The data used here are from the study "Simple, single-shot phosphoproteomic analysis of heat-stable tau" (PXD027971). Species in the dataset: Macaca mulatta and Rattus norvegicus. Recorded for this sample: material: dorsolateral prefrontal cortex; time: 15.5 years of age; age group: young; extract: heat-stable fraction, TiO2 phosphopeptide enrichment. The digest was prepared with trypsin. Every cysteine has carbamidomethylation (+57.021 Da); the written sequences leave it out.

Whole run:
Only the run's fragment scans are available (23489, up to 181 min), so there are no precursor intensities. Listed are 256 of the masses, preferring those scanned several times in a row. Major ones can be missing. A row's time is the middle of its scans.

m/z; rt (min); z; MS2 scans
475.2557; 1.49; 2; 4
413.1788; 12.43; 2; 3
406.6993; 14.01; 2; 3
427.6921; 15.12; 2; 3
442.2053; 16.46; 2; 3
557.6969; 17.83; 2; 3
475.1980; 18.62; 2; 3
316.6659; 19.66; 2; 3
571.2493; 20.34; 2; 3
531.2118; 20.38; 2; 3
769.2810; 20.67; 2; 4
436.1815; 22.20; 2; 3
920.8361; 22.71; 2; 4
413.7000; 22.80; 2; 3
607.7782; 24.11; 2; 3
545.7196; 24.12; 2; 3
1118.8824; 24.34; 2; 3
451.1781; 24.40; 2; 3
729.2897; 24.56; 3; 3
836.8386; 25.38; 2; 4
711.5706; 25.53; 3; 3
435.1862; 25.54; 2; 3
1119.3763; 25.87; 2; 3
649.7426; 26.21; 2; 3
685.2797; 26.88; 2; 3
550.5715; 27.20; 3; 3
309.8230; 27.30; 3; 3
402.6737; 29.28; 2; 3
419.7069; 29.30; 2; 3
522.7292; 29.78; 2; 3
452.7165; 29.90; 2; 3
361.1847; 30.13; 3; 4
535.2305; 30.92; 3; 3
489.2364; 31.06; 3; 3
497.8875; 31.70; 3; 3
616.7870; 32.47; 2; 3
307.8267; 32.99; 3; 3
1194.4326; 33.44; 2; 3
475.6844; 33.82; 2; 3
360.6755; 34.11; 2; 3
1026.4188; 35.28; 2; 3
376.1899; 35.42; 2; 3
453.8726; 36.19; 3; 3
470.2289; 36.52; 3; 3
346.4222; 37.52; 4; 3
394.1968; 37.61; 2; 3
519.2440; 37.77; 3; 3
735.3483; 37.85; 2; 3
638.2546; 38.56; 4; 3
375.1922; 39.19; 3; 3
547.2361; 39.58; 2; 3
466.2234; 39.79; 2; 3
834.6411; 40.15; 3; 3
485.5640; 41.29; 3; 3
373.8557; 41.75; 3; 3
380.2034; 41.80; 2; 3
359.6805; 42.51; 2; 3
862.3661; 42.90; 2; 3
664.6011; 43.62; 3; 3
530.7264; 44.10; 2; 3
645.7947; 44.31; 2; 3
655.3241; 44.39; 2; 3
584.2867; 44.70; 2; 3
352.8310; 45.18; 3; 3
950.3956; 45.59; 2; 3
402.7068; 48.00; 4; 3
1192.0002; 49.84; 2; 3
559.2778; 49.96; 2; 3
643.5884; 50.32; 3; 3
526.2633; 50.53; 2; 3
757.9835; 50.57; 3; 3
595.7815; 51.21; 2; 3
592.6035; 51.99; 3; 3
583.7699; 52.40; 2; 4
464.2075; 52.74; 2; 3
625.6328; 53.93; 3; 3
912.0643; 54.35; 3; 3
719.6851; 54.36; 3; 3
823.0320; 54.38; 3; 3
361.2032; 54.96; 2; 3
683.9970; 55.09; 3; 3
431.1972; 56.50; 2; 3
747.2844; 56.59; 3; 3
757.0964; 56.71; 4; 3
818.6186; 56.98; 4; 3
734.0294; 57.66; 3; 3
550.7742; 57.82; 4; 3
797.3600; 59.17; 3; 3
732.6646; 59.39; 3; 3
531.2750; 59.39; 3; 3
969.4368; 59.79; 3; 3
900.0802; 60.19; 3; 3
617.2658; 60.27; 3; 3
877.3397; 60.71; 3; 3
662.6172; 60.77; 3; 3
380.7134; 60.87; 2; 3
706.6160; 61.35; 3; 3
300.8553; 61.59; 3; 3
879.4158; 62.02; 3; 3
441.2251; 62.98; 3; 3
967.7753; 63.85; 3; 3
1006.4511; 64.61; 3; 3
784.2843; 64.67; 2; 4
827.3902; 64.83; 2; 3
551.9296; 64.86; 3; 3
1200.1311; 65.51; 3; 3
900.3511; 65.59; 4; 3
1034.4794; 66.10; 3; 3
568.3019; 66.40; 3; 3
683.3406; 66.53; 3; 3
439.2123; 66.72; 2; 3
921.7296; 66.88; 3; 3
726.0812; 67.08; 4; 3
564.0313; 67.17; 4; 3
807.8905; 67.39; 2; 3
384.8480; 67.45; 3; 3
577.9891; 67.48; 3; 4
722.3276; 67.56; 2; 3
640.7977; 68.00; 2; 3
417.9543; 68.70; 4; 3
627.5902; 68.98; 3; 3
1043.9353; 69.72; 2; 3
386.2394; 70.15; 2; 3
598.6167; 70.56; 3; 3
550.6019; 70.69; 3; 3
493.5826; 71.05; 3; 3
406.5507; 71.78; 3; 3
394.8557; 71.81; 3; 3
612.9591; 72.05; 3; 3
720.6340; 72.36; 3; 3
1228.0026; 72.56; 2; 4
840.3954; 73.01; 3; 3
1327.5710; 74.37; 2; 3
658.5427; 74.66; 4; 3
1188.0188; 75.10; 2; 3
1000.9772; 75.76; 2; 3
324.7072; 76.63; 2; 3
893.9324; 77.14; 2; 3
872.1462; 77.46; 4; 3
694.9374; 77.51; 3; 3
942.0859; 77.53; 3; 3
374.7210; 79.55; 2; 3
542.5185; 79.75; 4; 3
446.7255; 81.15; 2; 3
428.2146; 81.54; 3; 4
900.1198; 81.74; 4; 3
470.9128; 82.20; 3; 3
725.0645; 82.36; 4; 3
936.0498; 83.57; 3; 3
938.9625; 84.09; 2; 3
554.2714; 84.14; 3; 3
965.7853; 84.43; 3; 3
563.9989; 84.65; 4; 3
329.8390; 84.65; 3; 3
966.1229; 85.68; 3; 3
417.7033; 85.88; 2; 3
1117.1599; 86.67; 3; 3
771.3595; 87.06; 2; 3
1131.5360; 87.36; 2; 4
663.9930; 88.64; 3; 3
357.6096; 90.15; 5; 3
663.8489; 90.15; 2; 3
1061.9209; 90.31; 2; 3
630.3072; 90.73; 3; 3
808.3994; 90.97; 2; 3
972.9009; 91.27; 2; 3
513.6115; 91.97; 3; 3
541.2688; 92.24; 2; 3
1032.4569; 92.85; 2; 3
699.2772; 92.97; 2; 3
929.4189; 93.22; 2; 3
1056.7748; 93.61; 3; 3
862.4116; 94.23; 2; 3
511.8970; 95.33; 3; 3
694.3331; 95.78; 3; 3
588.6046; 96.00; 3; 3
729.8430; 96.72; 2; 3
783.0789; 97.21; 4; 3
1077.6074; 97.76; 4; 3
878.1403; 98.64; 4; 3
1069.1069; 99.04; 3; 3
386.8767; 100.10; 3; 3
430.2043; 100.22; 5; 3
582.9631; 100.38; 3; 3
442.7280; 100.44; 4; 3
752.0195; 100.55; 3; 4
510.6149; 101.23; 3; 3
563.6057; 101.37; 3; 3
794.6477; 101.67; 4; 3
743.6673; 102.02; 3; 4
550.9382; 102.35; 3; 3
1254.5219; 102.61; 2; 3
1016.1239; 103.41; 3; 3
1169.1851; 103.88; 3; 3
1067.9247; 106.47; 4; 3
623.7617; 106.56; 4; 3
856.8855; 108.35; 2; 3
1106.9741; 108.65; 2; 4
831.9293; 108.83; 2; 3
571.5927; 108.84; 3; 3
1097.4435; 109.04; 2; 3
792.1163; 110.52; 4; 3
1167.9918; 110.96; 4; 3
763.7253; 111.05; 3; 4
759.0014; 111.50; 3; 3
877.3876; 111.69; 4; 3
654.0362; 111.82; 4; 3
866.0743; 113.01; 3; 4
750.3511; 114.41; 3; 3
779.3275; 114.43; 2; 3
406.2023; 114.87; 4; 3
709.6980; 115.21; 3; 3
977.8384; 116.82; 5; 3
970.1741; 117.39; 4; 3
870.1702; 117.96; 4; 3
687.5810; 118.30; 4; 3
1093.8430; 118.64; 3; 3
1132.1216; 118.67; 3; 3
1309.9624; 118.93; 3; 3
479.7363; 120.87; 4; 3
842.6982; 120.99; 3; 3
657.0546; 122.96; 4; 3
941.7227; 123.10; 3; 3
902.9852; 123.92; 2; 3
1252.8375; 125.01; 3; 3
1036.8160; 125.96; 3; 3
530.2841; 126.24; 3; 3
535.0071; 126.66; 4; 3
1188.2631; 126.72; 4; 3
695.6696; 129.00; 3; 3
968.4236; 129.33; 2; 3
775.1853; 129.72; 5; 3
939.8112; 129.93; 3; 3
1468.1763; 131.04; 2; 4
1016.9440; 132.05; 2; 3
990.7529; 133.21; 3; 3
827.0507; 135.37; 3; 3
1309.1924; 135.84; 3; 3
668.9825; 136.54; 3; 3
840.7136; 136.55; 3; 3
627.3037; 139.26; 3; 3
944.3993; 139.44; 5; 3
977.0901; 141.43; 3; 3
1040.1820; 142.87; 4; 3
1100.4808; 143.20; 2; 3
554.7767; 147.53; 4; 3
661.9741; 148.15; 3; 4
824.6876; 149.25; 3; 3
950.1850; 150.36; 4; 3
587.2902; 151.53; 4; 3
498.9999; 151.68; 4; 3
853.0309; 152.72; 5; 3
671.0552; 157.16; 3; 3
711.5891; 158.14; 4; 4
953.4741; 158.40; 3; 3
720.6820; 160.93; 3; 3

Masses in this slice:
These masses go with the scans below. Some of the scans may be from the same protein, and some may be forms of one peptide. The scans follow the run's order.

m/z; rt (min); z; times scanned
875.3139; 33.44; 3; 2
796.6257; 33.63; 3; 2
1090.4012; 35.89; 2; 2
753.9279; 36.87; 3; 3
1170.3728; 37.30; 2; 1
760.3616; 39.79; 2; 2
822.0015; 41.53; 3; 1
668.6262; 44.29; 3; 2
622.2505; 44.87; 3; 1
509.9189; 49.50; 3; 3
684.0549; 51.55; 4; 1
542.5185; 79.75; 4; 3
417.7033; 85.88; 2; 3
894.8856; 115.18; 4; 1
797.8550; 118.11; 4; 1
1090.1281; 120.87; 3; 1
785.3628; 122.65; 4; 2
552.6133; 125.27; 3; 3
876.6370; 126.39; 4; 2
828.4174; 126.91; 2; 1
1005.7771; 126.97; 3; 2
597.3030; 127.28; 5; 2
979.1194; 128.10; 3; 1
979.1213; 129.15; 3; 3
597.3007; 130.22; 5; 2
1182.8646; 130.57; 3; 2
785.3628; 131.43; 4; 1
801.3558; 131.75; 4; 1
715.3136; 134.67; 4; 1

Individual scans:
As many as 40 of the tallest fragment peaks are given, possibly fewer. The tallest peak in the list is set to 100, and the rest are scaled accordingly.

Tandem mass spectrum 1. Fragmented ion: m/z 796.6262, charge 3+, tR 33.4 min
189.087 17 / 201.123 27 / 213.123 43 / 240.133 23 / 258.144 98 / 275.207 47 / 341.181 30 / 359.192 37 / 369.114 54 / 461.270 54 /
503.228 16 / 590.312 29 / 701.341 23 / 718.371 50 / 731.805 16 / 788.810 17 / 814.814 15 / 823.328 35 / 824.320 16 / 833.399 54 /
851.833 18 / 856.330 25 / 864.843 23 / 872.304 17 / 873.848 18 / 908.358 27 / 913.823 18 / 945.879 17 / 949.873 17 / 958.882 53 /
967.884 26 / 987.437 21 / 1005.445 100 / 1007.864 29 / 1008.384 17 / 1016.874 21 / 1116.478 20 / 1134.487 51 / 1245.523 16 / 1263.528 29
Match: TGVTSTS(+79.97)DS(+79.97)EEEGDDQEGEKK (80%) / TGVTST(+79.97)SDS(+79.97)EEEGDDQEGEKK (10%)
The fragments leave the site open.
Source protein: PC4 and SFRS1-interacting protein (PSIP1, F6W6Z6)
Annotated peaks (best match): TS internal (189.087), VT internal (201.123), b3-H2O (240.133), b3 (258.144), y2 (275.207), b4-H2O (341.181), b4 (359.192), y4 (461.270), y9^2 (503.228), y5 (590.312), y6-NH3 (701.341), y6 (718.371), y14-H3PO4^2 (788.810), y7 (833.399), y15-H3PO4^2 (872.304), y9-H2O (987.437), y9 (1005.445), y18-H3PO4^2 (1016.874), y10-H2O (1116.478), y10 (1134.487), y11-H2O (1245.523), y11 (1263.528)

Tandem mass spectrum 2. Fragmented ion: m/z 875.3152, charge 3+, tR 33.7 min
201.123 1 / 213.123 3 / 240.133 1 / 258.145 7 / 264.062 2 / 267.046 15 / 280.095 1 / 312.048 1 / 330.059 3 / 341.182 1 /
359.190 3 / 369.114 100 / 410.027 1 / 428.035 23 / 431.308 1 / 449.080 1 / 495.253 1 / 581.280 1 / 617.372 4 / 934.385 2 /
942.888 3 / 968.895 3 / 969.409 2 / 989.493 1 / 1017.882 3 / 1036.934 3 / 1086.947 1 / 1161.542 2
Match: TGVTS(+79.97)TS(+79.97)DS(+79.97)EEEGDDQEGEKKR (25%) / TGVTST(+79.97)S(+79.97)DS(+79.97)EEEGDDQEGEKKR (20%) / TGVTS(+79.97)T(+79.97)S(+79.97)DSEEEGDDQEGEKKR (15%) / TGVTS(+79.97)T(+79.97)SDS(+79.97)EEEGDDQEGEKKR (15%) / other (25%)
The fragments leave the site open.
Source protein: PC4 and SFRS1-interacting protein (PSIP1, F6W6Z6), if the peptide is right
Annotated peaks (best match): b3-H2O (240.133), b3 (258.145), b4-H2O (341.182), b4 (359.190), y3 (431.308), y8^2 (495.253), y10^2 (581.280), y5 (617.372), y8 (989.493), y10 (1161.542)

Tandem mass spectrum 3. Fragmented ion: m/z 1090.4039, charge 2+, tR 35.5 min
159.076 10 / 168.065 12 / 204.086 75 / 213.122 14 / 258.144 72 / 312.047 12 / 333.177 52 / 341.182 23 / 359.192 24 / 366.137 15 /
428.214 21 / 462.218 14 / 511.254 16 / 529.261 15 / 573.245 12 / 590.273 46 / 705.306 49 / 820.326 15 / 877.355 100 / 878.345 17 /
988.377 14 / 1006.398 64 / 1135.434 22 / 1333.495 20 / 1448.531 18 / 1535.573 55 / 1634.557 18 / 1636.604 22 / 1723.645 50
Match: TGVTSTSDS(+79.97)EEEGDDQEGEK (95%)
Source protein: PC4 and SFRS1-interacting protein (PSIP1, F6W6Z6)
Annotated peaks: b2 (159.076), b3 (258.144), y3 (333.177), b4-H2O (341.182), b4 (359.192), b5-H2O (428.214), y4 (462.218), b6-H2O (529.261), y5-NH3 (573.245), y5 (590.273), y6 (705.306), y7 (820.326), y8 (877.355), y9-H2O (988.377), y9 (1006.398), y10 (1135.434), y12-H3PO4 (1333.495), y13-H3PO4 (1448.531), y14-H3PO4 (1535.573), y15-H3PO4 (1636.604), y16-H3PO4 (1723.645)

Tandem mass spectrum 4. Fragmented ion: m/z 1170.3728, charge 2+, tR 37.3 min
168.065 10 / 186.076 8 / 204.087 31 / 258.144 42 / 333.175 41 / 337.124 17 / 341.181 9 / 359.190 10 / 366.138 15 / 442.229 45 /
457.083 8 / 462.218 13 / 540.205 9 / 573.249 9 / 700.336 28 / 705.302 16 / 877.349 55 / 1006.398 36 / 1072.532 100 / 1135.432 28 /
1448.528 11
Match: TGVTS(+79.97)TS(+79.97)DS(+79.97)EEEGDDQEGEK (30%) / TGVTST(+79.97)S(+79.97)DS(+79.97)EEEGDDQEGEK (20%) / TGVTS(+79.97)T(+79.97)SDS(+79.97)EEEGDDQEGEK (15%) / TGVTS(+79.97)T(+79.97)S(+79.97)DSEEEGDDQEGEK (10%) / other (25%)
The fragments leave the site open.
Source protein: PC4 and SFRS1-interacting protein (PSIP1, F6W6Z6), if the peptide is right
Annotated peaks (best match): b3 (258.144), y3 (333.175), b4-H2O (341.181), b4 (359.190), y4 (462.218), y5-NH3 (573.249), y6 (705.302), y8 (877.349), y9 (1006.398), y10 (1135.432), y13-H3PO4 (1448.528)

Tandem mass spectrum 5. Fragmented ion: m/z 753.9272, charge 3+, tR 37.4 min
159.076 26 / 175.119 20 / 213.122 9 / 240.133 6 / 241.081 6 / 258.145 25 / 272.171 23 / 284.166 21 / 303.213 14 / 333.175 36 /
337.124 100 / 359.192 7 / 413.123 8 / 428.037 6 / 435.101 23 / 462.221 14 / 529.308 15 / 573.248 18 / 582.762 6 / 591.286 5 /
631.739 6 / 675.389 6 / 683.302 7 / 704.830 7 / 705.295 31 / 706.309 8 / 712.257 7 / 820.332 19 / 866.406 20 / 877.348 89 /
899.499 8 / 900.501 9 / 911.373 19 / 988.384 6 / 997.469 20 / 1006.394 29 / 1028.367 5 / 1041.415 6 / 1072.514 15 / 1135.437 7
Match: TGVTSTS(+79.97)DS(+79.97)EEEGDDQEGEK (25%) / TGVTS(+79.97)TS(+79.97)DSEEEGDDQEGEK (20%) / TGVTS(+79.97)TSDS(+79.97)EEEGDDQEGEK (15%) / TGVTST(+79.97)S(+79.97)DSEEEGDDQEGEK (15%) / other (25%)
The fragments leave the site open.
Source protein: PC4 and SFRS1-interacting protein (PSIP1, F6W6Z6), if the peptide is right
Annotated peaks (best match): b2 (159.076), b3-H2O (240.133), b3 (258.145), y3 (333.175), b4 (359.192), y4 (462.221), y5-NH3 (573.248), y7 (820.332), y8 (877.348), y9-H2O (988.384), y9 (1006.394), y10 (1135.437)

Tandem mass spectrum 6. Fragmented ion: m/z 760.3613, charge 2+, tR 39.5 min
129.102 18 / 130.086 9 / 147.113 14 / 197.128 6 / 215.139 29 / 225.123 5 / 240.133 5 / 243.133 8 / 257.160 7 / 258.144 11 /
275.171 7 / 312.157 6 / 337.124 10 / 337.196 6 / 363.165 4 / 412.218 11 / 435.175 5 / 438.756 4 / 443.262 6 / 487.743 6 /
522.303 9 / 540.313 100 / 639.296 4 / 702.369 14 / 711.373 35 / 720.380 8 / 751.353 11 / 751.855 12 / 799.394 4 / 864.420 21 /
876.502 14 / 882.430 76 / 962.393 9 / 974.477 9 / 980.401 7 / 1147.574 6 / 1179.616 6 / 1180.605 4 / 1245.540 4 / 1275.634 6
Match: ELSSEPRT(+79.97)PPAQK (99%)
Source protein: Microtubule associated protein 1A (EGK_17426, G7MX09)
Annotated peaks: y1-H2O (129.102), y1-NH3 (130.086), y1 (147.113), a2 (215.139), b2-H2O (225.123), b2 (243.133), y2-H2O (257.160), y2-NH3 (258.144), y2 (275.171), b3-H2O (312.157), PRT(+79.97) internal (435.175), y8-H3PO4^2 (438.756), y4 (443.262), y8^2 (487.743), y5 (540.313), y11^2 (639.296), parent-H3PO4^2 (711.373), parent-H2O^2 (751.353), parent-NH3^2 (751.855), b7 (799.394), y8-H3PO4 (876.502), b8-H3PO4 (882.430), b8-H2O (962.393), y8 (974.477), b8 (980.401), b11-H3PO4 (1147.574), y11-H3PO4 (1179.616), b11 (1245.540), b12-H3PO4 (1275.634)

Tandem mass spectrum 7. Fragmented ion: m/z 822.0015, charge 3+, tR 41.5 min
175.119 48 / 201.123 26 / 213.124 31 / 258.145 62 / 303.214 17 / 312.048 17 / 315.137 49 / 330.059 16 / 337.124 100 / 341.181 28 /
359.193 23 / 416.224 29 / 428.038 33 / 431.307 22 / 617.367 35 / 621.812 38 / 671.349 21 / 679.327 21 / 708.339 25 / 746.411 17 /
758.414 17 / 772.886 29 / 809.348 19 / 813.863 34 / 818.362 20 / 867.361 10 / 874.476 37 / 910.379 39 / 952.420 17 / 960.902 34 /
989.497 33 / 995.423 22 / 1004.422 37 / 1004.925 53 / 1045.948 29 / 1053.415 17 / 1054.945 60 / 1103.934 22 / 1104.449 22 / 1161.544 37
Against scan 3, this peptide measures about 284.19 Da heavier. The peaks in common include scan 3's b3 and b4. Moved by the same mass: that scan's y3 to 617.367 (y5 here), y4 to 746.411 (y6 here), y5 to 874.476 (y7 here), y6 to 989.497 (y8 here), y8 to 1161.544 (y10 here).
Match: TGVTSTS(+79.97)DSEEEGDDQEGEKKR (55%) / TGVTSTSDS(+79.97)EEEGDDQEGEKKR (40%)
The fragments leave the site open.
Source protein: PC4 and SFRS1-interacting protein (PSIP1, F6W6Z6)
Annotated peaks (best match): y1 (175.119), VT internal (201.123), b3 (258.145), y2 (303.214), b4-H2O (341.181), b4 (359.193), y3 (431.307), y5 (617.367), y6 (746.411), y14-H2O^2 (809.348), y14^2 (818.362), y15-NH3^2 (867.361), y7 (874.476), y16-H3PO4^2 (910.379), y17-H3PO4^2 (960.902), y8 (989.497), y18-H3PO4^2 (1004.422), y18-H3PO4^2+i (1004.925), y18^2 (1053.415), y19-H3PO4^2 (1054.945), y19^2 (1103.934), y10 (1161.544)

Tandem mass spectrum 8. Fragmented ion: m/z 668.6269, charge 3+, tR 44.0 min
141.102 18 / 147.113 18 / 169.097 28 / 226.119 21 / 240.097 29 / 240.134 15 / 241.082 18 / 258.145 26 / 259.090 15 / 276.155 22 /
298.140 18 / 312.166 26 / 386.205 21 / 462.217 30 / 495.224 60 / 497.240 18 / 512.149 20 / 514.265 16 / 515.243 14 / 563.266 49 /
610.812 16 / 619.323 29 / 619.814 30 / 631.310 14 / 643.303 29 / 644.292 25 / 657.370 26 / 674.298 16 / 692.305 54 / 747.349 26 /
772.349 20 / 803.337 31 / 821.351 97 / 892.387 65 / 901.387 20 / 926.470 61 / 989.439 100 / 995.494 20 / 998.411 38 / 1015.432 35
Match: (+42.01)-SQKQEEENPAEETGEEK (99%)
Source protein: Alpha-endosulfine (ENSA, A0A1D5QWW1)
Annotated peaks: PA-CO internal (141.102), y1 (147.113), PA internal (169.097), b2-H2O (240.097), b2-NH3 (241.082), y2-H2O (258.145), EE internal (259.090), y2 (276.155), PAE internal (298.140), b3 (386.205), y4 (462.217), y9^2 (495.224), b4-NH3 (497.240), b4 (514.265), KQEE internal (515.243), y5 (563.266), b5 (643.303), y6-H2O (674.298), y6 (692.305), b6 (772.349), y7-H2O (803.337), y7 (821.351), y8 (892.387), b7 (901.387), y9 (989.439), b8-NH3 (998.411), b8 (1015.432)

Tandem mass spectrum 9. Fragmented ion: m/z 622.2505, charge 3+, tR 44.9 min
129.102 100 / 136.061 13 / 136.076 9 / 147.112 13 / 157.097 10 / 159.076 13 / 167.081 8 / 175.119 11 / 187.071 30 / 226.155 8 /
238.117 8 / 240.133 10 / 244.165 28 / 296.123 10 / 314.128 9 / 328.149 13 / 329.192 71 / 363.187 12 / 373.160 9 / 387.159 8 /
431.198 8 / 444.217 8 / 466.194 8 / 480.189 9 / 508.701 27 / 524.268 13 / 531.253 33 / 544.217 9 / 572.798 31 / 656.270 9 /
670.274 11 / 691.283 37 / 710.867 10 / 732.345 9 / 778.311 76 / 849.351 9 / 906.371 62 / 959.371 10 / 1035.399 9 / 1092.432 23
Match: HRS(+79.97)PSGAGEGASCSDGPR (85%) / HRSPS(+79.97)GAGEGASCSDGPR (10%)
The fragments leave the site open.
Source protein: G protein-regulated inducer of neurite outgrowth 1 (GPRIN1, H9FPJ5)
Annotated peaks (best match): AS internal (159.076), y1 (175.119), GE internal (187.071), b5-H2O^2 (314.128), y3 (329.192), b3-H3PO4 (363.187), b7^2 (387.159), b9-H3PO4^2 (431.198), y4 (444.217), b9^2 (480.189), b10^2 (508.701), y5 (531.253), b11^2 (544.217), y6 (691.283), b8-H3PO4 (732.345), y7 (778.311), y8 (849.351), y9 (906.371), b9 (959.371), y10 (1035.399), y11 (1092.432)

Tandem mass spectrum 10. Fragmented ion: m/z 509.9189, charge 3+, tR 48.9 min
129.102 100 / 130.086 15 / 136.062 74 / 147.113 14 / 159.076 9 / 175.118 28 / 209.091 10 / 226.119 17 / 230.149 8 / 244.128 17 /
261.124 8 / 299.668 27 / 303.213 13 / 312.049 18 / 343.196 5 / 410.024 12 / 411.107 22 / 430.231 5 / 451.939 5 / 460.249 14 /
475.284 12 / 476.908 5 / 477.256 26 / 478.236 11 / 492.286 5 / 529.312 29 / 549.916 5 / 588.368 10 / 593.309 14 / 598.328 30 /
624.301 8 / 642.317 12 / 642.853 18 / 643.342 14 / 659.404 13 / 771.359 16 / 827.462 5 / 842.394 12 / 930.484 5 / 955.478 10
Match: VRTESS(+79.97)EALKAEK (45%) / VRTES(+79.97)SEALKAEK (40%) / VRT(+79.97)ESSEALKAEK (15%)
The fragments leave the site open.
Source protein: Microtubule associated protein 1A (EGK_17426, G7MX09)
Annotated peaks (best match): y1-H2O (129.102), y1-NH3 (130.086), y1 (147.113), y4 (475.284), parent-H3PO4^3 (477.256), y5 (588.368), b6-H3PO4 (642.317), y6 (659.404), b7-H3PO4 (771.359), b8-H3PO4 (842.394), b9-H3PO4 (955.478)

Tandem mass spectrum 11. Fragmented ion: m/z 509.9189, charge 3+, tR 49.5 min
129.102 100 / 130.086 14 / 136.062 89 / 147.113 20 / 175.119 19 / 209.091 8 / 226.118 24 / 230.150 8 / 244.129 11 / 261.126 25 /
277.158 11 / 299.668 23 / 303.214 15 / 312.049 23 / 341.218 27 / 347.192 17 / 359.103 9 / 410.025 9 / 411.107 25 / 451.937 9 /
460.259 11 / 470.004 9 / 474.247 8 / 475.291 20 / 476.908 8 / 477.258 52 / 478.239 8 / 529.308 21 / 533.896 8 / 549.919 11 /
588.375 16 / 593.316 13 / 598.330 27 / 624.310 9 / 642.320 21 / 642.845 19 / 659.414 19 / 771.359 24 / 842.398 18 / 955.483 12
Match: VRTESS(+79.97)EALKAEK (50%) / VRTES(+79.97)SEALKAEK (35%) / VRT(+79.97)ESSEALKAEK (10%)
The fragments leave the site open.
Source protein: Microtubule associated protein 1A (EGK_17426, G7MX09)
Annotated peaks (best match): y1-H2O (129.102), y1-NH3 (130.086), y1 (147.113), y3 (347.192), y4 (475.291), parent-H3PO4^3 (477.258), y5 (588.375), b6-H3PO4 (642.320), y6 (659.414), b7-H3PO4 (771.359), b8-H3PO4 (842.398), b9-H3PO4 (955.483)

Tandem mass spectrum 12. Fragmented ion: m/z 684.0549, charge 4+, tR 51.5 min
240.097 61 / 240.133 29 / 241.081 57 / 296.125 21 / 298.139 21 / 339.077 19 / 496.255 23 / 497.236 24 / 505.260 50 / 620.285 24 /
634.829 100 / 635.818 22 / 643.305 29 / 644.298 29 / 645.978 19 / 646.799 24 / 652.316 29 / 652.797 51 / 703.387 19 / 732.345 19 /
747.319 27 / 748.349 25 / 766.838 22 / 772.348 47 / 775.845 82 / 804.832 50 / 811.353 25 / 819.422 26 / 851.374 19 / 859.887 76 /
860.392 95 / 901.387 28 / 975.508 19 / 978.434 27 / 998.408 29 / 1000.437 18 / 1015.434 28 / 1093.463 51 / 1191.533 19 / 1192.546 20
Compared with scan 8, this peptide measures about 729.33 Da heavier. Shared peaks include that scan's b5, b6, b7 and b8. Shifted by that mass, divided by the ion's charge: scan 8's y4 to 1191.533 (y10 here), y9^2 to 859.887 (y15^2 here).
Match: (+42.01)-SQKQEEENPAEETGEEKQDTQEK (99%)
Source protein: Alpha-endosulfine (ENSA, A0A1D5QWW1)
Annotated peaks: b2-H2O (240.097), b2-NH3 (241.081), PAE internal (298.139), b4-H2O (496.255), b4-NH3 (497.236), y4 (505.260), y5 (620.285), b5 (643.305), y11^2 (646.799), y6 (748.349), y13-H2O^2 (766.838), b6 (772.348), y13^2 (775.845), y14^2 (811.353), y15-NH3^2 (851.374), y15^2 (859.887), y15^2+i (860.392), b7 (901.387), b8-NH3 (998.408), b8 (1015.434), y10 (1191.533), y10+i (1192.546)

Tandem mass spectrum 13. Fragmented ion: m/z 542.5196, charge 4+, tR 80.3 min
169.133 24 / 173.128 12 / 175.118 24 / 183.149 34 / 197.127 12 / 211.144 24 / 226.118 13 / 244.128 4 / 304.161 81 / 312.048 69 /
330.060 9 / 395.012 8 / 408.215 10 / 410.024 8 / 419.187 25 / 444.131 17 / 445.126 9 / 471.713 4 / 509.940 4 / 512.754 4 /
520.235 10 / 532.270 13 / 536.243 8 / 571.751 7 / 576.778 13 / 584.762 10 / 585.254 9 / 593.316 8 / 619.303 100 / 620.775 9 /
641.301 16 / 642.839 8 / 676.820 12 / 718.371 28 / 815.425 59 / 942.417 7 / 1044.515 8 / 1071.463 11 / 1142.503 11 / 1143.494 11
Match: LPPPRS(+79.97)PQAQEAPVSIDER (99%)
Source protein: Microtubule associated protein 1A (EGK_17426, G7MX09)
Annotated peaks: PV-CO internal (169.133), y1 (175.118), a2 (183.149), PV internal (197.127), b2 (211.144), PQ internal (226.118), y2 (304.161), y7^2 (408.215), y3 (419.187), b9^2 (512.754), y4 (532.270), b10^2 (576.778), y5 (619.303), b11^2 (641.301), b12^2 (676.820), y6 (718.371), y7 (815.425)

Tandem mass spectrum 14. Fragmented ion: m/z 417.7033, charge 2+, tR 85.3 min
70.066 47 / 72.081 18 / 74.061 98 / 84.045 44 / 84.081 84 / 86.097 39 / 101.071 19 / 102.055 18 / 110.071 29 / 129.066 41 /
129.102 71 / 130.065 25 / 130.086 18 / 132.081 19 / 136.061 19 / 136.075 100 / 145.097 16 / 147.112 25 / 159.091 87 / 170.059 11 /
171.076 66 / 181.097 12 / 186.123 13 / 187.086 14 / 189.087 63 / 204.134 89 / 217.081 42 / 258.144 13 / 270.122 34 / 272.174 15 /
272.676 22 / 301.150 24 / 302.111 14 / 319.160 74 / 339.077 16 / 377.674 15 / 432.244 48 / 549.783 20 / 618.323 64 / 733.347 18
Match: TDWLDGK (99%)
Source protein: Peptidyl-prolyl cis-trans isomerase F, mitochondrial (PPIF, A0A5F7ZCB0)
Annotated peaks: a1 (74.061), immonium K-NH3 (84.081), immonium L/I (86.097), y1-H2O (129.102), y1-NH3 (130.086), y1 (147.112), immonium W (159.091), y2-H2O (186.123), a2 (189.087), y2 (204.134), b2 (217.081), y3-H2O (301.150), DW internal (302.111), y3 (319.160), y4 (432.244), y5 (618.323), y6 (733.347)

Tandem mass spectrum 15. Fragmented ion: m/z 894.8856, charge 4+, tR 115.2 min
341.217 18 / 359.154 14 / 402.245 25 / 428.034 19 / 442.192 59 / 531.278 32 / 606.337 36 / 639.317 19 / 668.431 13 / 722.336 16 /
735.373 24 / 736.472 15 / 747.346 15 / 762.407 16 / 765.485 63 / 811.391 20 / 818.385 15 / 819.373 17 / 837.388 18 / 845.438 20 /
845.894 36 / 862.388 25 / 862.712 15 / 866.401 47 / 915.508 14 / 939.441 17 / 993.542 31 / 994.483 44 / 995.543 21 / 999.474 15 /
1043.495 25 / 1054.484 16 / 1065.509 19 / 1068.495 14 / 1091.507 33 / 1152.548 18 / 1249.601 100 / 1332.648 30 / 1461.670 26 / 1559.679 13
Match: AKT(+79.97)ALPAQS(+79.97)AAT(+79.97)LPARTQET(+79.97)PSAQMEGFLNR (30%) / AKTALPAQS(+79.97)AAT(+79.97)LPART(+79.97)QET(+79.97)PSAQMEGFLNR (20%) / AKT(+79.97)ALPAQS(+79.97)AATLPART(+79.97)QET(+79.97)PSAQMEGFLNR (10%) / AKT(+79.97)ALPAQSAAT(+79.97)LPART(+79.97)QET(+79.97)PSAQMEGFLNR (10%) / other (30%)
The fragments leave the site open.
Source protein: Spectrin beta chain (SPTBN1, I0FIZ4), if the peptide is right
Annotated peaks (best match): TQE internal (359.154), y3 (402.245), y5 (606.337), y6 (735.373), b16-H3PO4^2 (845.894), y8 (994.483), y9 (1065.509), y10 (1152.548), y11 (1249.601), y12-H3PO4 (1332.648), y13-H3PO4 (1461.670), y13 (1559.679)

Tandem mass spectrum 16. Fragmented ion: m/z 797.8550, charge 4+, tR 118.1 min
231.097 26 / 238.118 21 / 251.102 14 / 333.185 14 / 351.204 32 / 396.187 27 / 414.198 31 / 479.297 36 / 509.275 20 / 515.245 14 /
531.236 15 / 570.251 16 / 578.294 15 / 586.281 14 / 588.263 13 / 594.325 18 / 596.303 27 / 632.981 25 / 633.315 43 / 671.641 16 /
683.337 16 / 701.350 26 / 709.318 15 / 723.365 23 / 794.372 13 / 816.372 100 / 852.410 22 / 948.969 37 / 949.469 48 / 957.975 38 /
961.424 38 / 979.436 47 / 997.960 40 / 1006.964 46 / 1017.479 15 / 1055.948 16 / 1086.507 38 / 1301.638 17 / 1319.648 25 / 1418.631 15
Match: TEATQGLDYVPSAGTIS(+79.97)PTSS(+79.97)LEEDKGFK (25%) / TEATQGLDYVPSAGTIS(+79.97)PTS(+79.97)SLEEDKGFK (20%) / TEATQGLDYVPSAGTIS(+79.97)PT(+79.97)SSLEEDKGFK (10%) / TEATQGLDYVPS(+79.97)AGTISPTSS(+79.97)LEEDKGFK (5%) / other (40%)
The fragments leave the site open.
Source protein: Microtubule associated protein 1A (EGK_17426, G7MX09), if the peptide is right
Annotated peaks (best match): b2 (231.097), y3 (351.204), QGLD internal (414.198), y4 (479.297), b5 (531.236), b6-H2O (570.251), b6 (588.263), y5 (594.325), b7-H2O (683.337), b7 (701.350), y12^2 (709.318), y6 (723.365), b8 (816.372), y7 (852.410), b9-H2O (961.424), b9 (979.436), y19-H3PO4^2 (1006.964), y19^2 (1055.948), y12-H3PO4 (1319.648)

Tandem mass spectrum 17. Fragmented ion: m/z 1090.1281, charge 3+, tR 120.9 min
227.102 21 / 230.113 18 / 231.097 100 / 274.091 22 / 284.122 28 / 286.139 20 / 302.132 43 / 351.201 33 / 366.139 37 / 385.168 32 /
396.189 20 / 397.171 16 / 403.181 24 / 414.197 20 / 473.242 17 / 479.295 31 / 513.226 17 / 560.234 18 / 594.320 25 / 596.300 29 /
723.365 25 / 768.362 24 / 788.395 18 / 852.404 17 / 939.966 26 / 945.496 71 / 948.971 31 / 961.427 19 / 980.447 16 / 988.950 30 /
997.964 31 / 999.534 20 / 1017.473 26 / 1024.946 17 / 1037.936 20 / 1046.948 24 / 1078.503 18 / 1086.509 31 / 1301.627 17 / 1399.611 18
Match: TEATQGLDYVPSAGTIS(+79.97)PTS(+79.97)S(+79.97)LEEDKGFK (20%) / TEATQGLDYVPSAGTIS(+79.97)PT(+79.97)S(+79.97)SLEEDKGFK (15%) / TEATQGLDYVPSAGTIS(+79.97)PT(+79.97)SS(+79.97)LEEDKGFK (10%) / TEATQGLDYVPS(+79.97)AGTIS(+79.97)PTS(+79.97)SLEEDKGFK (5%) / other (50%)
The fragments leave the site open.
Source protein: Microtubule associated protein 1A (EGK_17426, G7MX09), if the peptide is right
Annotated peaks (best match): TQ internal (230.113), b2 (231.097), b3-H2O (284.122), GLD internal (286.139), b3 (302.132), y3 (351.201), b4-H2O (385.168), b4 (403.181), QGLD internal (414.197), y4 (479.295), b5-H2O (513.226), y5 (594.320), y6 (723.365), y7 (852.404), b9-H2O (961.427), y19-H3PO4^2 (1046.948), b10 (1078.503), y12-H3PO4 (1399.611)

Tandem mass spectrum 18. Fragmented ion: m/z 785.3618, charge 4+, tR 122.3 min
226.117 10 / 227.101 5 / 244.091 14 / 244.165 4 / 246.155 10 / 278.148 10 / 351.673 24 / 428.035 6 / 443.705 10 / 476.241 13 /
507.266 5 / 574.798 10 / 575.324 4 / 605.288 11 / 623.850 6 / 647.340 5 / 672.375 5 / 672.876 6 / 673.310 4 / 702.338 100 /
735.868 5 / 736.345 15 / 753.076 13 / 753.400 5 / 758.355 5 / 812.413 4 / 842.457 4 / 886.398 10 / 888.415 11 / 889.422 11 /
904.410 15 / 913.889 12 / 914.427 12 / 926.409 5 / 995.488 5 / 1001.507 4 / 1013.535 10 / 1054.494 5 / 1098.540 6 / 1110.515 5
Match: SEKEAQS(+79.97)PSPPHPVSM(+15.99)GPPTLWPETEAR (40%) / SEKEAQSPS(+79.97)PPHPVSM(+15.99)GPPTLWPETEAR (35%) / other (25%)
The fragments leave the site open.
Source protein: a variant or close relative of Microtubule associated protein 1A (EGK_17426, G7MX09), if the peptide is right
Annotated peaks (best match): PE internal (227.101), y2 (246.155), y6^2 (351.673), y4 (476.241), y5 (605.288), b6 (673.310), y6 (702.338), y7 (888.415), y7+i (889.422), b9-H3PO4 (926.409), y8 (1001.507)

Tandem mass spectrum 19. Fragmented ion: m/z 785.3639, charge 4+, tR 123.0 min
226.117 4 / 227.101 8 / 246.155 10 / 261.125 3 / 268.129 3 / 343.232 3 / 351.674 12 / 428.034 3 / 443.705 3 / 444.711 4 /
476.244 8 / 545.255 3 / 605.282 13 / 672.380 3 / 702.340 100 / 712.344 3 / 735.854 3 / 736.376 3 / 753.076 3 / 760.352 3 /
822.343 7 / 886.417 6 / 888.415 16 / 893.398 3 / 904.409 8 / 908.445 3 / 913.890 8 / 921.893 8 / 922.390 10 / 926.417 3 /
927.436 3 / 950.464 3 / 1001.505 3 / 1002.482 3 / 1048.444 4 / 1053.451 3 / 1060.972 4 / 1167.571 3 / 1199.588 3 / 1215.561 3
Match: SEKEAQSPS(+79.97)PPHPVSM(+15.99)GPPTLWPETEAR (65%) / SEKEAQSPSPPHPVS(+79.97)M(+15.99)GPPTLWPETEAR (15%) / SEKEAQS(+79.97)PSPPHPVSM(+15.99)GPPTLWPETEAR (10%)
The fragments leave the site open.
Source protein: a variant or close relative of Microtubule associated protein 1A (EGK_17426, G7MX09)
Annotated peaks (best match): PE internal (227.101), y2 (246.155), y6^2 (351.674), y7^2 (444.711), y4 (476.244), b5 (545.255), y5 (605.282), y6 (702.340), b7 (760.352), y7 (888.415), b17^2 (921.893), b17^2+i (922.390), b9-H3PO4 (926.417), y8 (1001.505), y10 (1199.588)

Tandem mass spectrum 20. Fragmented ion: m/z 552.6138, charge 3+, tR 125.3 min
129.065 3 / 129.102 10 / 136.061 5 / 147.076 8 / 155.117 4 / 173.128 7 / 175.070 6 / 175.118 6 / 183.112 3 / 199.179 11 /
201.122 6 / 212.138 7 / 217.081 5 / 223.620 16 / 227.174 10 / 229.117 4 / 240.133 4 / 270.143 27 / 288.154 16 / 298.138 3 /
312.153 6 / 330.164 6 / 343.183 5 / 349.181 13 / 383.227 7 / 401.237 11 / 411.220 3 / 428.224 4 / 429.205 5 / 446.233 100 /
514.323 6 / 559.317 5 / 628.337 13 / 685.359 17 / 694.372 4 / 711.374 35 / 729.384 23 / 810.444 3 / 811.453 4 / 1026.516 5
Match: SSLLLDTVTS(+79.97)IPSSR (95%)
Source protein: Microtubule associated protein 1A (EGK_17426, G7MX09)
Annotated peaks: a2 (147.076), SL-CO internal (173.128), b2 (175.070), y1 (175.118), SL-H2O internal (183.112), LL-CO internal (199.179), SL internal (201.122), DT internal (217.081), y4^2 (223.620), LL internal (227.174), LD internal (229.117), b3-H2O (270.143), b3 (288.154), LDT-H2O internal (312.153), LDT internal (330.164), y3 (349.181), b4-H2O (383.227), b4 (401.237), y4-H2O (428.224), y4-NH3 (429.205), y4 (446.233), b5 (514.323), y5 (559.317), y6-H3PO4 (628.337), y7-H3PO4 (729.384), b8-H2O (811.453)

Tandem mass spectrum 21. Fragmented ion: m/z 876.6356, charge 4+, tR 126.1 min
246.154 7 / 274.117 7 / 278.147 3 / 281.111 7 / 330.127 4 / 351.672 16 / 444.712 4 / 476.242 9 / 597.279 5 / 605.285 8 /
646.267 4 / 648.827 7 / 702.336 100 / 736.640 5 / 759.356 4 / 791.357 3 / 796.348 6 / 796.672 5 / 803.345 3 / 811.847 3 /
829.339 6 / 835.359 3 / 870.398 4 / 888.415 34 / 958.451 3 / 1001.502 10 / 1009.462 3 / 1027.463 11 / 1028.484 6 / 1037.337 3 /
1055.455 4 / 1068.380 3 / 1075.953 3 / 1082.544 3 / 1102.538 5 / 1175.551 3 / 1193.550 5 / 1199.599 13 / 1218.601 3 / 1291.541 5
Match: ERSEKEAQS(+79.97)PS(+79.97)PPHPVSM(+15.99)GPPTLWPETEAR (95%)
Source protein: a variant or close relative of Microtubule associated protein 1A (EGK_17426, G7MX09)
Annotated peaks: y2 (246.154), y6^2 (351.672), y7^2 (444.712), y4 (476.242), y5 (605.285), b11-H3PO4^2 (646.267), y11^2 (648.827), y6 (702.336), b6 (759.356), b14-H3PO4^2 (811.847), y7-H2O (870.398), y7 (888.415), b8 (958.451), y8 (1001.502), b9-H3PO4 (1027.463), b19-H3PO4^2 (1055.455), y9 (1102.538), y10 (1199.599)

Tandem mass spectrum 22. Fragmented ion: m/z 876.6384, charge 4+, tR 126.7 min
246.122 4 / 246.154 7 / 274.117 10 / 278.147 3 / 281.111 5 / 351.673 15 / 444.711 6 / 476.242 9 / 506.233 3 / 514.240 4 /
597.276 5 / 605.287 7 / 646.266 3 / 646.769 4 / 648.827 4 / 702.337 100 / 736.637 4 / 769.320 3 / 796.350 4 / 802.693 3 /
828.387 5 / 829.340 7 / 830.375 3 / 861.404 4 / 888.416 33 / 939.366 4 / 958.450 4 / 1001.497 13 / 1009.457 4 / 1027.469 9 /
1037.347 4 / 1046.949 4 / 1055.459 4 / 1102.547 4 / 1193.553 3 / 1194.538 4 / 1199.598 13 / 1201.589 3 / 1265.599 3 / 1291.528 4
Same precursor as scan 21. The peaks in common include scan 21's y6, y6^2, y7, y7^2, y8, y9, y10 and y11^2.
Match: ERSEKEAQS(+79.97)PS(+79.97)PPHPVSM(+15.99)GPPTLWPETEAR (85%) / other (15%)
Source protein: a variant or close relative of Microtubule associated protein 1A (EGK_17426, G7MX09)
Annotated peaks: y2 (246.154), y6^2 (351.673), y7^2 (444.711), y4 (476.242), b9-H3PO4^2 (514.240), y5 (605.287), b11-H3PO4^2 (646.266), b11-H3PO4^2+i (646.769), y11^2 (648.827), y6 (702.337), y7 (888.416), b8 (958.450), y8 (1001.497), b9-H3PO4 (1027.469), b19-H3PO4^2 (1055.459), y9 (1102.547), y10 (1199.598), b11-H3PO4 (1291.528)

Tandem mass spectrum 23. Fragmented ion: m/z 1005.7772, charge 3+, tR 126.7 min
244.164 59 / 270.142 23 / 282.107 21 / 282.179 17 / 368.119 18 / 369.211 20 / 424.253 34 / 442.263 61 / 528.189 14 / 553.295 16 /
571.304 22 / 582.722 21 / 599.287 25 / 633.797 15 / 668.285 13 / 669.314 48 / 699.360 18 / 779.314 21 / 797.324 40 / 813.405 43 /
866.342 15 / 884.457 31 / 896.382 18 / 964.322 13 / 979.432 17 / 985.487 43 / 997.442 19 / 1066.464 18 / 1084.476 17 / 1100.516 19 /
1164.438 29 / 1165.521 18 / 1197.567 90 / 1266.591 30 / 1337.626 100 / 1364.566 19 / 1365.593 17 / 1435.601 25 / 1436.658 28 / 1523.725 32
Match: SLS(+79.97)PDDAESLSVLSVAS(+79.97)PDTANQEPTPK (85%) / S(+79.97)LSPDDAESLSVLSVAS(+79.97)PDTANQEPTPK (10%)
The fragments leave the site open.
Source protein: Microtubule associated protein 1A (EGK_17426, G7MX09)
Annotated peaks (best match): y2 (244.164), b3-H3PO4 (270.142), b3 (368.119), y4-H2O (424.253), y4 (442.263), PDDAE internal (528.189), y5-H2O (553.295), y5 (571.304), y11^2 (599.287), y12-H3PO4^2 (633.797), b7-H3PO4 (668.285), y13-H3PO4^2 (669.314), y6 (699.360), b8-H3PO4 (797.324), y7 (813.405), b9-H2O (964.322), y9 (985.487), b10-H3PO4 (997.442), b11-H3PO4 (1084.476), y10 (1100.516), b11-H2O (1164.438), y11 (1197.567), y12-H3PO4 (1266.591), y13-H3PO4 (1337.626), y12 (1364.566), y13 (1435.601), y15-H3PO4 (1523.725)

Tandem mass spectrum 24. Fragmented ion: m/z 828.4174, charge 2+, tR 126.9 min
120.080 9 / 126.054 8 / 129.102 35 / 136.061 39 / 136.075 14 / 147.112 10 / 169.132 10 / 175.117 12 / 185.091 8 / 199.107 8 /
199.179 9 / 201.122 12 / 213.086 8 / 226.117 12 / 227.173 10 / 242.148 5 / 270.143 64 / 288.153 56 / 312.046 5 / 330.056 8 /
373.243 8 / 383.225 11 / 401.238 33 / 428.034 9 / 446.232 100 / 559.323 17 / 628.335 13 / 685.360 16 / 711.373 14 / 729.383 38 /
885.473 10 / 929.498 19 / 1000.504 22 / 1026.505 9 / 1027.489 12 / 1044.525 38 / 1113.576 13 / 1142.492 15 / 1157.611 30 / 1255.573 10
Same neutral mass as scan 20, in a different charge state, but 2 min later. Recurring here: scan 20's b3, b4, y1, y4 and y5.
Match: SSLLLDTVTS(+79.97)IPSSR (95%)
Source protein: Microtubule associated protein 1A (EGK_17426, G7MX09)
Annotated peaks: y1 (175.117), PS internal (185.091), LL-CO internal (199.179), SL internal (201.122), LL internal (227.173), b3-H2O (270.143), b3 (288.153), a4 (373.243), b4-H2O (383.225), b4 (401.238), y4 (446.232), y5 (559.323), y6-H3PO4 (628.335), y7-H3PO4 (729.383), y9-H3PO4 (929.498), y9 (1027.489), y10-H3PO4 (1044.525), y10 (1142.492), y11-H3PO4 (1157.611), y11 (1255.573)

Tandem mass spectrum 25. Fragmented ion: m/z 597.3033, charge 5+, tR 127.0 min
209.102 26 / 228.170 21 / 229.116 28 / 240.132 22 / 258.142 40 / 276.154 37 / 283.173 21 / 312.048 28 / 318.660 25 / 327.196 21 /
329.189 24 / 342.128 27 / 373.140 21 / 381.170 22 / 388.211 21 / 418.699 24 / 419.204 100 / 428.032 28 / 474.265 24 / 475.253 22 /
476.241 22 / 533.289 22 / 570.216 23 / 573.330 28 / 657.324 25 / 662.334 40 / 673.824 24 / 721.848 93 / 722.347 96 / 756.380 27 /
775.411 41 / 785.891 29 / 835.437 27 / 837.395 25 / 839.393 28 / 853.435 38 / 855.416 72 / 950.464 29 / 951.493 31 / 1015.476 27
Match: TPGVGKEDAVEETVKPGPEEGTLEKEEK (90%)
Source protein: Microtubule associated protein 1A (EGK_17426, G7MX09)
Annotated peaks: VK internal (228.170), VE internal (229.116), y2-H2O (258.142), y2 (276.154), KPG internal (283.173), y6^2 (388.211), b9-H2O^2 (419.204), y4 (533.289), b13^2 (657.324), y5 (662.334), y13^2 (721.848), y13^2+i (722.347), y6 (775.411), y14^2 (785.891), y15^2 (835.437), b9-H2O (837.395), b9 (855.416), y17^2 (950.464)

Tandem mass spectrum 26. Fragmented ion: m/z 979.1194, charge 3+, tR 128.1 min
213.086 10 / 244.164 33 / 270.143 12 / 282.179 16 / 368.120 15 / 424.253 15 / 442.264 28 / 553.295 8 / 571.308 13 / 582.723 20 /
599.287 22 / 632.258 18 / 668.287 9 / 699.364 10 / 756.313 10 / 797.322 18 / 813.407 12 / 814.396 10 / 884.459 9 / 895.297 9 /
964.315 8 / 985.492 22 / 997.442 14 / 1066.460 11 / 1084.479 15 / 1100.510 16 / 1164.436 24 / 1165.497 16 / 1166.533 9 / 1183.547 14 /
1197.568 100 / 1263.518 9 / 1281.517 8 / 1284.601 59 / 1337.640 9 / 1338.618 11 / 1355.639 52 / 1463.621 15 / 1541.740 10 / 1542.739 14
Compared with scan 23, the neutral mass is about 79.97 Da lighter. Shared peaks include scan 23's y4, y5, y6, y7, y9, y10, y11 and y11^2. Moved by the same mass: scan 23's y12 to 1284.601, y13 to 1355.639.
Match: SLS(+79.97)PDDAESLSVLSVASPDTANQEPTPK (90%) / S(+79.97)LSPDDAESLSVLSVASPDTANQEPTPK (10%)
The fragments leave the site open.
Source protein: Microtubule associated protein 1A (EGK_17426, G7MX09)
Annotated peaks (best match): PD internal (213.086), y2 (244.164), b3-H3PO4 (270.143), b3 (368.120), y4-H2O (424.253), y4 (442.264), y5-H2O (553.295), y5 (571.308), y11^2 (599.287), b7-H3PO4 (668.287), y6 (699.364), b8-H3PO4 (797.322), y7 (813.407), b8 (895.297), y9 (985.492), b10-H3PO4 (997.442), b11-H3PO4 (1084.479), y10 (1100.510), b11-H2O (1164.436), b12-H3PO4 (1183.547), y11 (1197.568), b12-H2O (1263.518), b12 (1281.517), y12 (1284.601), y13-NH3 (1338.618), y13 (1355.639), b14-H2O (1463.621), y15 (1541.740), y15+i (1542.739)

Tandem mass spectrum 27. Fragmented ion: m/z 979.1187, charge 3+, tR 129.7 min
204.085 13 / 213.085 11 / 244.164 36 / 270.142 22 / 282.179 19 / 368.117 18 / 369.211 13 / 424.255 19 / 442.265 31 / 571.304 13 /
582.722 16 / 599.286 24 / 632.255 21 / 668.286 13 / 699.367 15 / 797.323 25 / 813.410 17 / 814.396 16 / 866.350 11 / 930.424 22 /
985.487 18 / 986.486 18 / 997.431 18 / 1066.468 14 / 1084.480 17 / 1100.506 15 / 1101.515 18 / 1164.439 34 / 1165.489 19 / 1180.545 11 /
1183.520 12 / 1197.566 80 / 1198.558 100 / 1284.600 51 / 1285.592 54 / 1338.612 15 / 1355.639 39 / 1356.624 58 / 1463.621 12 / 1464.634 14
Same precursor as scan 26, but 2 min later. Recurring here: that scan's y6, y7, y9, y10, y11, y11^2, y12 and y13.
Match: SLS(+79.97)PDDAESLSVLSVASPDTANQEPTPK (80%) / S(+79.97)LSPDDAESLSVLSVASPDTANQEPTPK (15%)
The fragments leave the site open.
Source protein: Microtubule associated protein 1A (EGK_17426, G7MX09)
Annotated peaks (best match): PD internal (213.085), y2 (244.164), b3-H3PO4 (270.142), b3 (368.117), y4-H2O (424.255), y4 (442.265), y5 (571.304), y11^2 (599.286), b7-H3PO4 (668.286), y6 (699.367), b8-H3PO4 (797.323), y7 (813.410), y9 (985.487), y9+i (986.486), b10-H3PO4 (997.431), b11-H3PO4 (1084.480), y10 (1100.506), y10+i (1101.515), b11-H2O (1164.439), y11-NH3 (1180.545), b12-H3PO4 (1183.520), y11 (1197.566), y12 (1284.600), y13-NH3 (1338.612), y13 (1355.639), b14-H2O (1463.621), b14-H2O+i (1464.634)

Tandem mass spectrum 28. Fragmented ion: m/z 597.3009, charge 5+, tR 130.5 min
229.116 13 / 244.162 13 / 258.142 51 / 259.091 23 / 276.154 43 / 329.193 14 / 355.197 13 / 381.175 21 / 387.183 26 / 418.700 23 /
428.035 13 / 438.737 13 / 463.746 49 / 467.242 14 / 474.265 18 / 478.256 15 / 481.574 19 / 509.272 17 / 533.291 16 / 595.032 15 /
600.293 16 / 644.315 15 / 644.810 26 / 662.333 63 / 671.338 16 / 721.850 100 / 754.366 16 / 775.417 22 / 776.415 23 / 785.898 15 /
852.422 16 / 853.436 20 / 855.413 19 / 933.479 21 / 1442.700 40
The same precursor as scan 25, but 4 min later. The peaks in common include that scan's b9, y2, y4, y5, y6, y13^2 and y14^2.
Match: TPGVGKEDAVEETVKPGPEEGTLEKEEK (90%)
Source protein: Microtubule associated protein 1A (EGK_17426, G7MX09)
Annotated peaks: VE internal (229.116), y2-H2O (258.142), EE internal (259.091), y2 (276.154), b4 (355.197), PGPE internal (381.175), y3-H2O (387.183), y7^2 (438.737), y8^2 (467.242), y13^3 (481.574), y4 (533.291), y5-H2O (644.315), y11^2 (644.810), y5 (662.333), y13^2 (721.850), y6 (775.417), y14^2 (785.898), b9 (855.413), y8 (933.479), y13 (1442.700)

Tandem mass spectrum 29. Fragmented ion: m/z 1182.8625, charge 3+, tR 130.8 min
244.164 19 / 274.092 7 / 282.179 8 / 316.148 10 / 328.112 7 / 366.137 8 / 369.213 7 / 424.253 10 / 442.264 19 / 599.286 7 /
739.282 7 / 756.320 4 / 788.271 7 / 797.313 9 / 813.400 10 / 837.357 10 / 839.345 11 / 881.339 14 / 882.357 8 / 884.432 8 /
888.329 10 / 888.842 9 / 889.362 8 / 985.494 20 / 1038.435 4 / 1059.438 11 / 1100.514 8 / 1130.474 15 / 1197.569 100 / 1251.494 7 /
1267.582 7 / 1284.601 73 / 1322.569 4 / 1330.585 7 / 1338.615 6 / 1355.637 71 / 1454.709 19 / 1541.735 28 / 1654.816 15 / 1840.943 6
Relative to scan 23, this peptide measures about 531.26 Da heavier. The peaks in common include scan 23's y2, y4, y7, y9, y10, y11 and y11^2.
Match: YPDRS(+79.97)LS(+79.97)PDDAESLSVLSVASPDTANQEPTPK (65%) / YPDRSLS(+79.97)PDDAES(+79.97)LSVLSVASPDTANQEPTPK (10%) / YPDRS(+79.97)LSPDDAES(+79.97)LSVLSVASPDTANQEPTPK (5%) / other (20%)
The fragments leave the site open.
Source protein: Microtubule associated protein 1A (EGK_17426, G7MX09), if the peptide is right
Annotated peaks (best match): y2 (244.164), PDD internal (328.112), y4-H2O (424.253), y4 (442.264), y11^2 (599.286), b13-H2O^2 (788.271), y7 (813.400), y8 (884.432), b15-H2O^2 (888.329), y9 (985.494), y10 (1100.514), y11 (1197.569), y12-NH3 (1267.582), y12 (1284.601), y13-NH3 (1338.615), y13 (1355.637), y14 (1454.709), y15 (1541.735), y16 (1654.816)

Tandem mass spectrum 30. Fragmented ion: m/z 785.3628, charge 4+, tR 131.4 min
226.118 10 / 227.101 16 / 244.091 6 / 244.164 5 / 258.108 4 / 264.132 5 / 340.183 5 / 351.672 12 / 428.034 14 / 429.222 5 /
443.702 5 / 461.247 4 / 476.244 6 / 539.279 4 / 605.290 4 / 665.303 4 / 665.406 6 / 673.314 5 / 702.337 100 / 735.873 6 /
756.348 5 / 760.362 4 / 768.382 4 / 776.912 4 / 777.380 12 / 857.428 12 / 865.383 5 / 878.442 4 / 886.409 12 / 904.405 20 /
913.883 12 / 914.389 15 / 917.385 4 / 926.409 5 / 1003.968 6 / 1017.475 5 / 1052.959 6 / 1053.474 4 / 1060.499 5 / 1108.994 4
Match: SEKEAQSPS(+79.97)PPHPVSM(+15.99)GPPTLWPETEAR (25%) / SEKEAQS(+79.97)PSPPHPVSM(+15.99)GPPTLWPETEAR (25%) / SEKEAQSPS(+79.97)PPHPVSMGPPTLW(+15.99)PETEAR (25%) / SEKEAQSPSPPHPVSM(+15.99)GPPT(+79.97)LWPETEAR (5%) / other (20%)
The fragments leave the site open.
Source protein: a variant or close relative of Microtubule associated protein 1A (EGK_17426, G7MX09)
Annotated peaks (best match): y6^2 (351.672), PPHP internal (429.222), y4 (476.244), y5 (605.290), PHPVSM(+15.99) internal (665.303), b6 (673.314), y6 (702.337), b7 (760.362), y23^3 (865.383), b9-H3PO4 (926.409)

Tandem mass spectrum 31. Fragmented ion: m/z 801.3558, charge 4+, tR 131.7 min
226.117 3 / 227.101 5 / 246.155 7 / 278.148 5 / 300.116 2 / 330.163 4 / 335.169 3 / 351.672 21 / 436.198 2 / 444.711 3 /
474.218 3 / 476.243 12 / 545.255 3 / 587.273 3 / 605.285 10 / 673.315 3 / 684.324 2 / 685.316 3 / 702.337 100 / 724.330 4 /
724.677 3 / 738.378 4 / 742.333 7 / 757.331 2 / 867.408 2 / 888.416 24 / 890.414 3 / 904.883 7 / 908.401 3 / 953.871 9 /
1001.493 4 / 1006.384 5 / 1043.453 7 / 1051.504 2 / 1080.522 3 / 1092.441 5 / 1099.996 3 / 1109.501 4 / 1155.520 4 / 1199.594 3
Compared with scan 21, this peptide measures about 301.12 Da lighter. The peaks in common include that scan's y4, y5, y6, y6^2, y7, y7^2, y8 and y10.
Match: SEKEAQS(+79.97)PS(+79.97)PPHPVSMGPPTLWPETEAR (75%) / SEKEAQS(+79.97)PSPPHPVS(+79.97)MGPPTLWPETEAR (15%) / other (10%)
The fragments leave the site open.
Source protein: a variant or close relative of Microtubule associated protein 1A (EGK_17426, G7MX09)
Annotated peaks (best match): PE internal (227.101), y2 (246.155), y6^2 (351.672), y7-NH3^2 (436.198), y7^2 (444.711), b4 (474.218), y4 (476.243), b5 (545.255), y5-H2O (587.273), y5 (605.285), b6 (673.315), y6-H2O (684.324), y6-NH3 (685.316), y6 (702.337), b7-H3PO4 (742.333), y7 (888.416), b17-H3PO4^2 (904.883), b17^2 (953.871), y8 (1001.493), b9-H3PO4 (1006.384), b20-H2O^2 (1092.441), y10 (1199.594)

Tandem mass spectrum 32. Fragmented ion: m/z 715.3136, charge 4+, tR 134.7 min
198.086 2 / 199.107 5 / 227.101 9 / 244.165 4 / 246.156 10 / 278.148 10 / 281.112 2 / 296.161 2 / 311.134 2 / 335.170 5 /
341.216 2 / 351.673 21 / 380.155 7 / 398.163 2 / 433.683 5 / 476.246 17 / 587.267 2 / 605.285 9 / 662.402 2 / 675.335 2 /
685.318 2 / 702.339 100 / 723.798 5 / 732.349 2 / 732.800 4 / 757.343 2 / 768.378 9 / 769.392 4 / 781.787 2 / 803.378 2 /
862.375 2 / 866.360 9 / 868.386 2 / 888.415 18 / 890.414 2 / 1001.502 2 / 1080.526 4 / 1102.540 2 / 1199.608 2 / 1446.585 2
Match: EAQS(+79.97)PS(+79.97)PPHPVSMGPPTLWPETEAR (45%) / EAQS(+79.97)PSPPHPVS(+79.97)MGPPTLWPETEAR (20%) / EAQSPS(+79.97)PPHPVS(+79.97)MGPPTLWPETEAR (20%)
The fragments leave the site open.
Source protein: a variant or close relative of Microtubule associated protein 1A (EGK_17426, G7MX09)
Annotated peaks (best match): PT internal (199.107), PE internal (227.101), y2 (246.156), PPT-H2O internal (278.148), PPT internal (296.161), b3-H2O (311.134), y6^2 (351.673), b4-H3PO4 (398.163), y4 (476.246), y5-H2O (587.267), y5 (605.285), y6-NH3 (685.318), y6 (702.339), b14-H3PO4^2 (732.800), b14^2 (781.787), y7 (888.415), y8 (1001.502), y9 (1102.540), y10 (1199.608)

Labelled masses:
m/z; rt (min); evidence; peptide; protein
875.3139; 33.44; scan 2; TGVTS(+79.97)TS(+79.97)DS(+79.97)EEEGDDQEGEKKR (only a guess); PSIP1, if the peptide is right
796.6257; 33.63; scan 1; TGVTSTS(+79.97)DS(+79.97)EEEGDDQEGEKK (site uncertain); PSIP1
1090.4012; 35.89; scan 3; TGVTSTSDS(+79.97)EEEGDDQEGEK; PSIP1
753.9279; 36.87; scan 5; TGVTSTS(+79.97)DS(+79.97)EEEGDDQEGEK (only a guess); PSIP1, if the peptide is right
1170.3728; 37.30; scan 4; TGVTS(+79.97)TS(+79.97)DS(+79.97)EEEGDDQEGEK (only a guess); PSIP1, if the peptide is right
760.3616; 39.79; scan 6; ELSSEPRT(+79.97)PPAQK; Microtubule associated protein 1A (G7MX09)
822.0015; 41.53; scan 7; TGVTSTS(+79.97)DSEEEGDDQEGEKKR (site uncertain); PSIP1
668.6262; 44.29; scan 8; (+42.01)-SQKQEEENPAEETGEEK; ENSA
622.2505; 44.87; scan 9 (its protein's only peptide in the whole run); HRS(+79.97)PSGAGEGASCSDGPR (site uncertain); GPRIN1 (rests on one peptide)
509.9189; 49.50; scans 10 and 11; VRTESS(+79.97)EALKAEK (site uncertain); Microtubule associated protein 1A (G7MX09)
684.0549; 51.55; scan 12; (+42.01)-SQKQEEENPAEETGEEKQDTQEK; ENSA
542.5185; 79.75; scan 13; LPPPRS(+79.97)PQAQEAPVSIDER; Microtubule associated protein 1A (G7MX09)
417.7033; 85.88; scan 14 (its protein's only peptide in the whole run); TDWLDGK; PPIF (rests on one peptide)
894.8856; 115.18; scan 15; AKT(+79.97)ALPAQS(+79.97)AAT(+79.97)LPARTQET(+79.97)PSAQMEGFLNR (only a guess); SPTBN1, if the peptide is right
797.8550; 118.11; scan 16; TEATQGLDYVPSAGTIS(+79.97)PTSS(+79.97)LEEDKGFK (only a guess); Microtubule associated protein 1A (G7MX09), if the peptide is right
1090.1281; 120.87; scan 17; TEATQGLDYVPSAGTIS(+79.97)PTS(+79.97)S(+79.97)LEEDKGFK (only a guess); Microtubule associated protein 1A (G7MX09), if the peptide is right
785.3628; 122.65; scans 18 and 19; SEKEAQSPS(+79.97)PPHPVSM(+15.99)GPPTLWPETEAR (site uncertain); a variant or close relative of Microtubule associated protein 1A (G7MX09)
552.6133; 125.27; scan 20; SSLLLDTVTS(+79.97)IPSSR; Microtubule associated protein 1A (G7MX09)
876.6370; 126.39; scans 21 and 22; ERSEKEAQS(+79.97)PS(+79.97)PPHPVSM(+15.99)GPPTLWPETEAR; a variant or close relative of Microtubule associated protein 1A (G7MX09)
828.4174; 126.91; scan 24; SSLLLDTVTS(+79.97)IPSSR; Microtubule associated protein 1A (G7MX09)
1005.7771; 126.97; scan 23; SLS(+79.97)PDDAESLSVLSVAS(+79.97)PDTANQEPTPK (site uncertain); Microtubule associated protein 1A (G7MX09)
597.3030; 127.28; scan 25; TPGVGKEDAVEETVKPGPEEGTLEKEEK; Microtubule associated protein 1A (G7MX09)
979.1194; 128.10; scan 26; SLS(+79.97)PDDAESLSVLSVASPDTANQEPTPK (site uncertain); Microtubule associated protein 1A (G7MX09)
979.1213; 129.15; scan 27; SLS(+79.97)PDDAESLSVLSVASPDTANQEPTPK (site uncertain); Microtubule associated protein 1A (G7MX09)
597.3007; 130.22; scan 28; TPGVGKEDAVEETVKPGPEEGTLEKEEK; Microtubule associated protein 1A (G7MX09)
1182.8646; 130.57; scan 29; YPDRS(+79.97)LS(+79.97)PDDAESLSVLSVASPDTANQEPTPK (uncertain); Microtubule associated protein 1A (G7MX09), if the peptide is right
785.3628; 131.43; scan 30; SEKEAQSPS(+79.97)PPHPVSM(+15.99)GPPTLWPETEAR (site uncertain); a variant or close relative of Microtubule associated protein 1A (G7MX09)
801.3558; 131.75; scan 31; SEKEAQS(+79.97)PS(+79.97)PPHPVSMGPPTLWPETEAR (site uncertain); a variant or close relative of Microtubule associated protein 1A (G7MX09)
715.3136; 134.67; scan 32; EAQS(+79.97)PS(+79.97)PPHPVSMGPPTLWPETEAR (site uncertain); a variant or close relative of Microtubule associated protein 1A (G7MX09)

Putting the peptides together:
- Scans 1, 3 and 7: 3 peptides of PC4 and SFRS1-interacting protein (PSIP1, F6W6Z6). These scans cover residues 267-288 of its 533 residues. Scans 2, 4 and 5 may belong here too.
- Scans 6, 10, 11, 13, 19, 20, 21, 22, 23, 24, 25, 26, 27, 28, 30, 31 and 32: 9 peptides of Microtubule associated protein 1A (EGK_17426, G7MX09) or of its close relatives. Scans 16, 17, 18 and 29 may belong here too.
- Scans 8 and 12: 2 peptides of Alpha-endosulfine (ENSA, A0A1D5QWW1). These scans cover residues 2-24 of its 159 residues.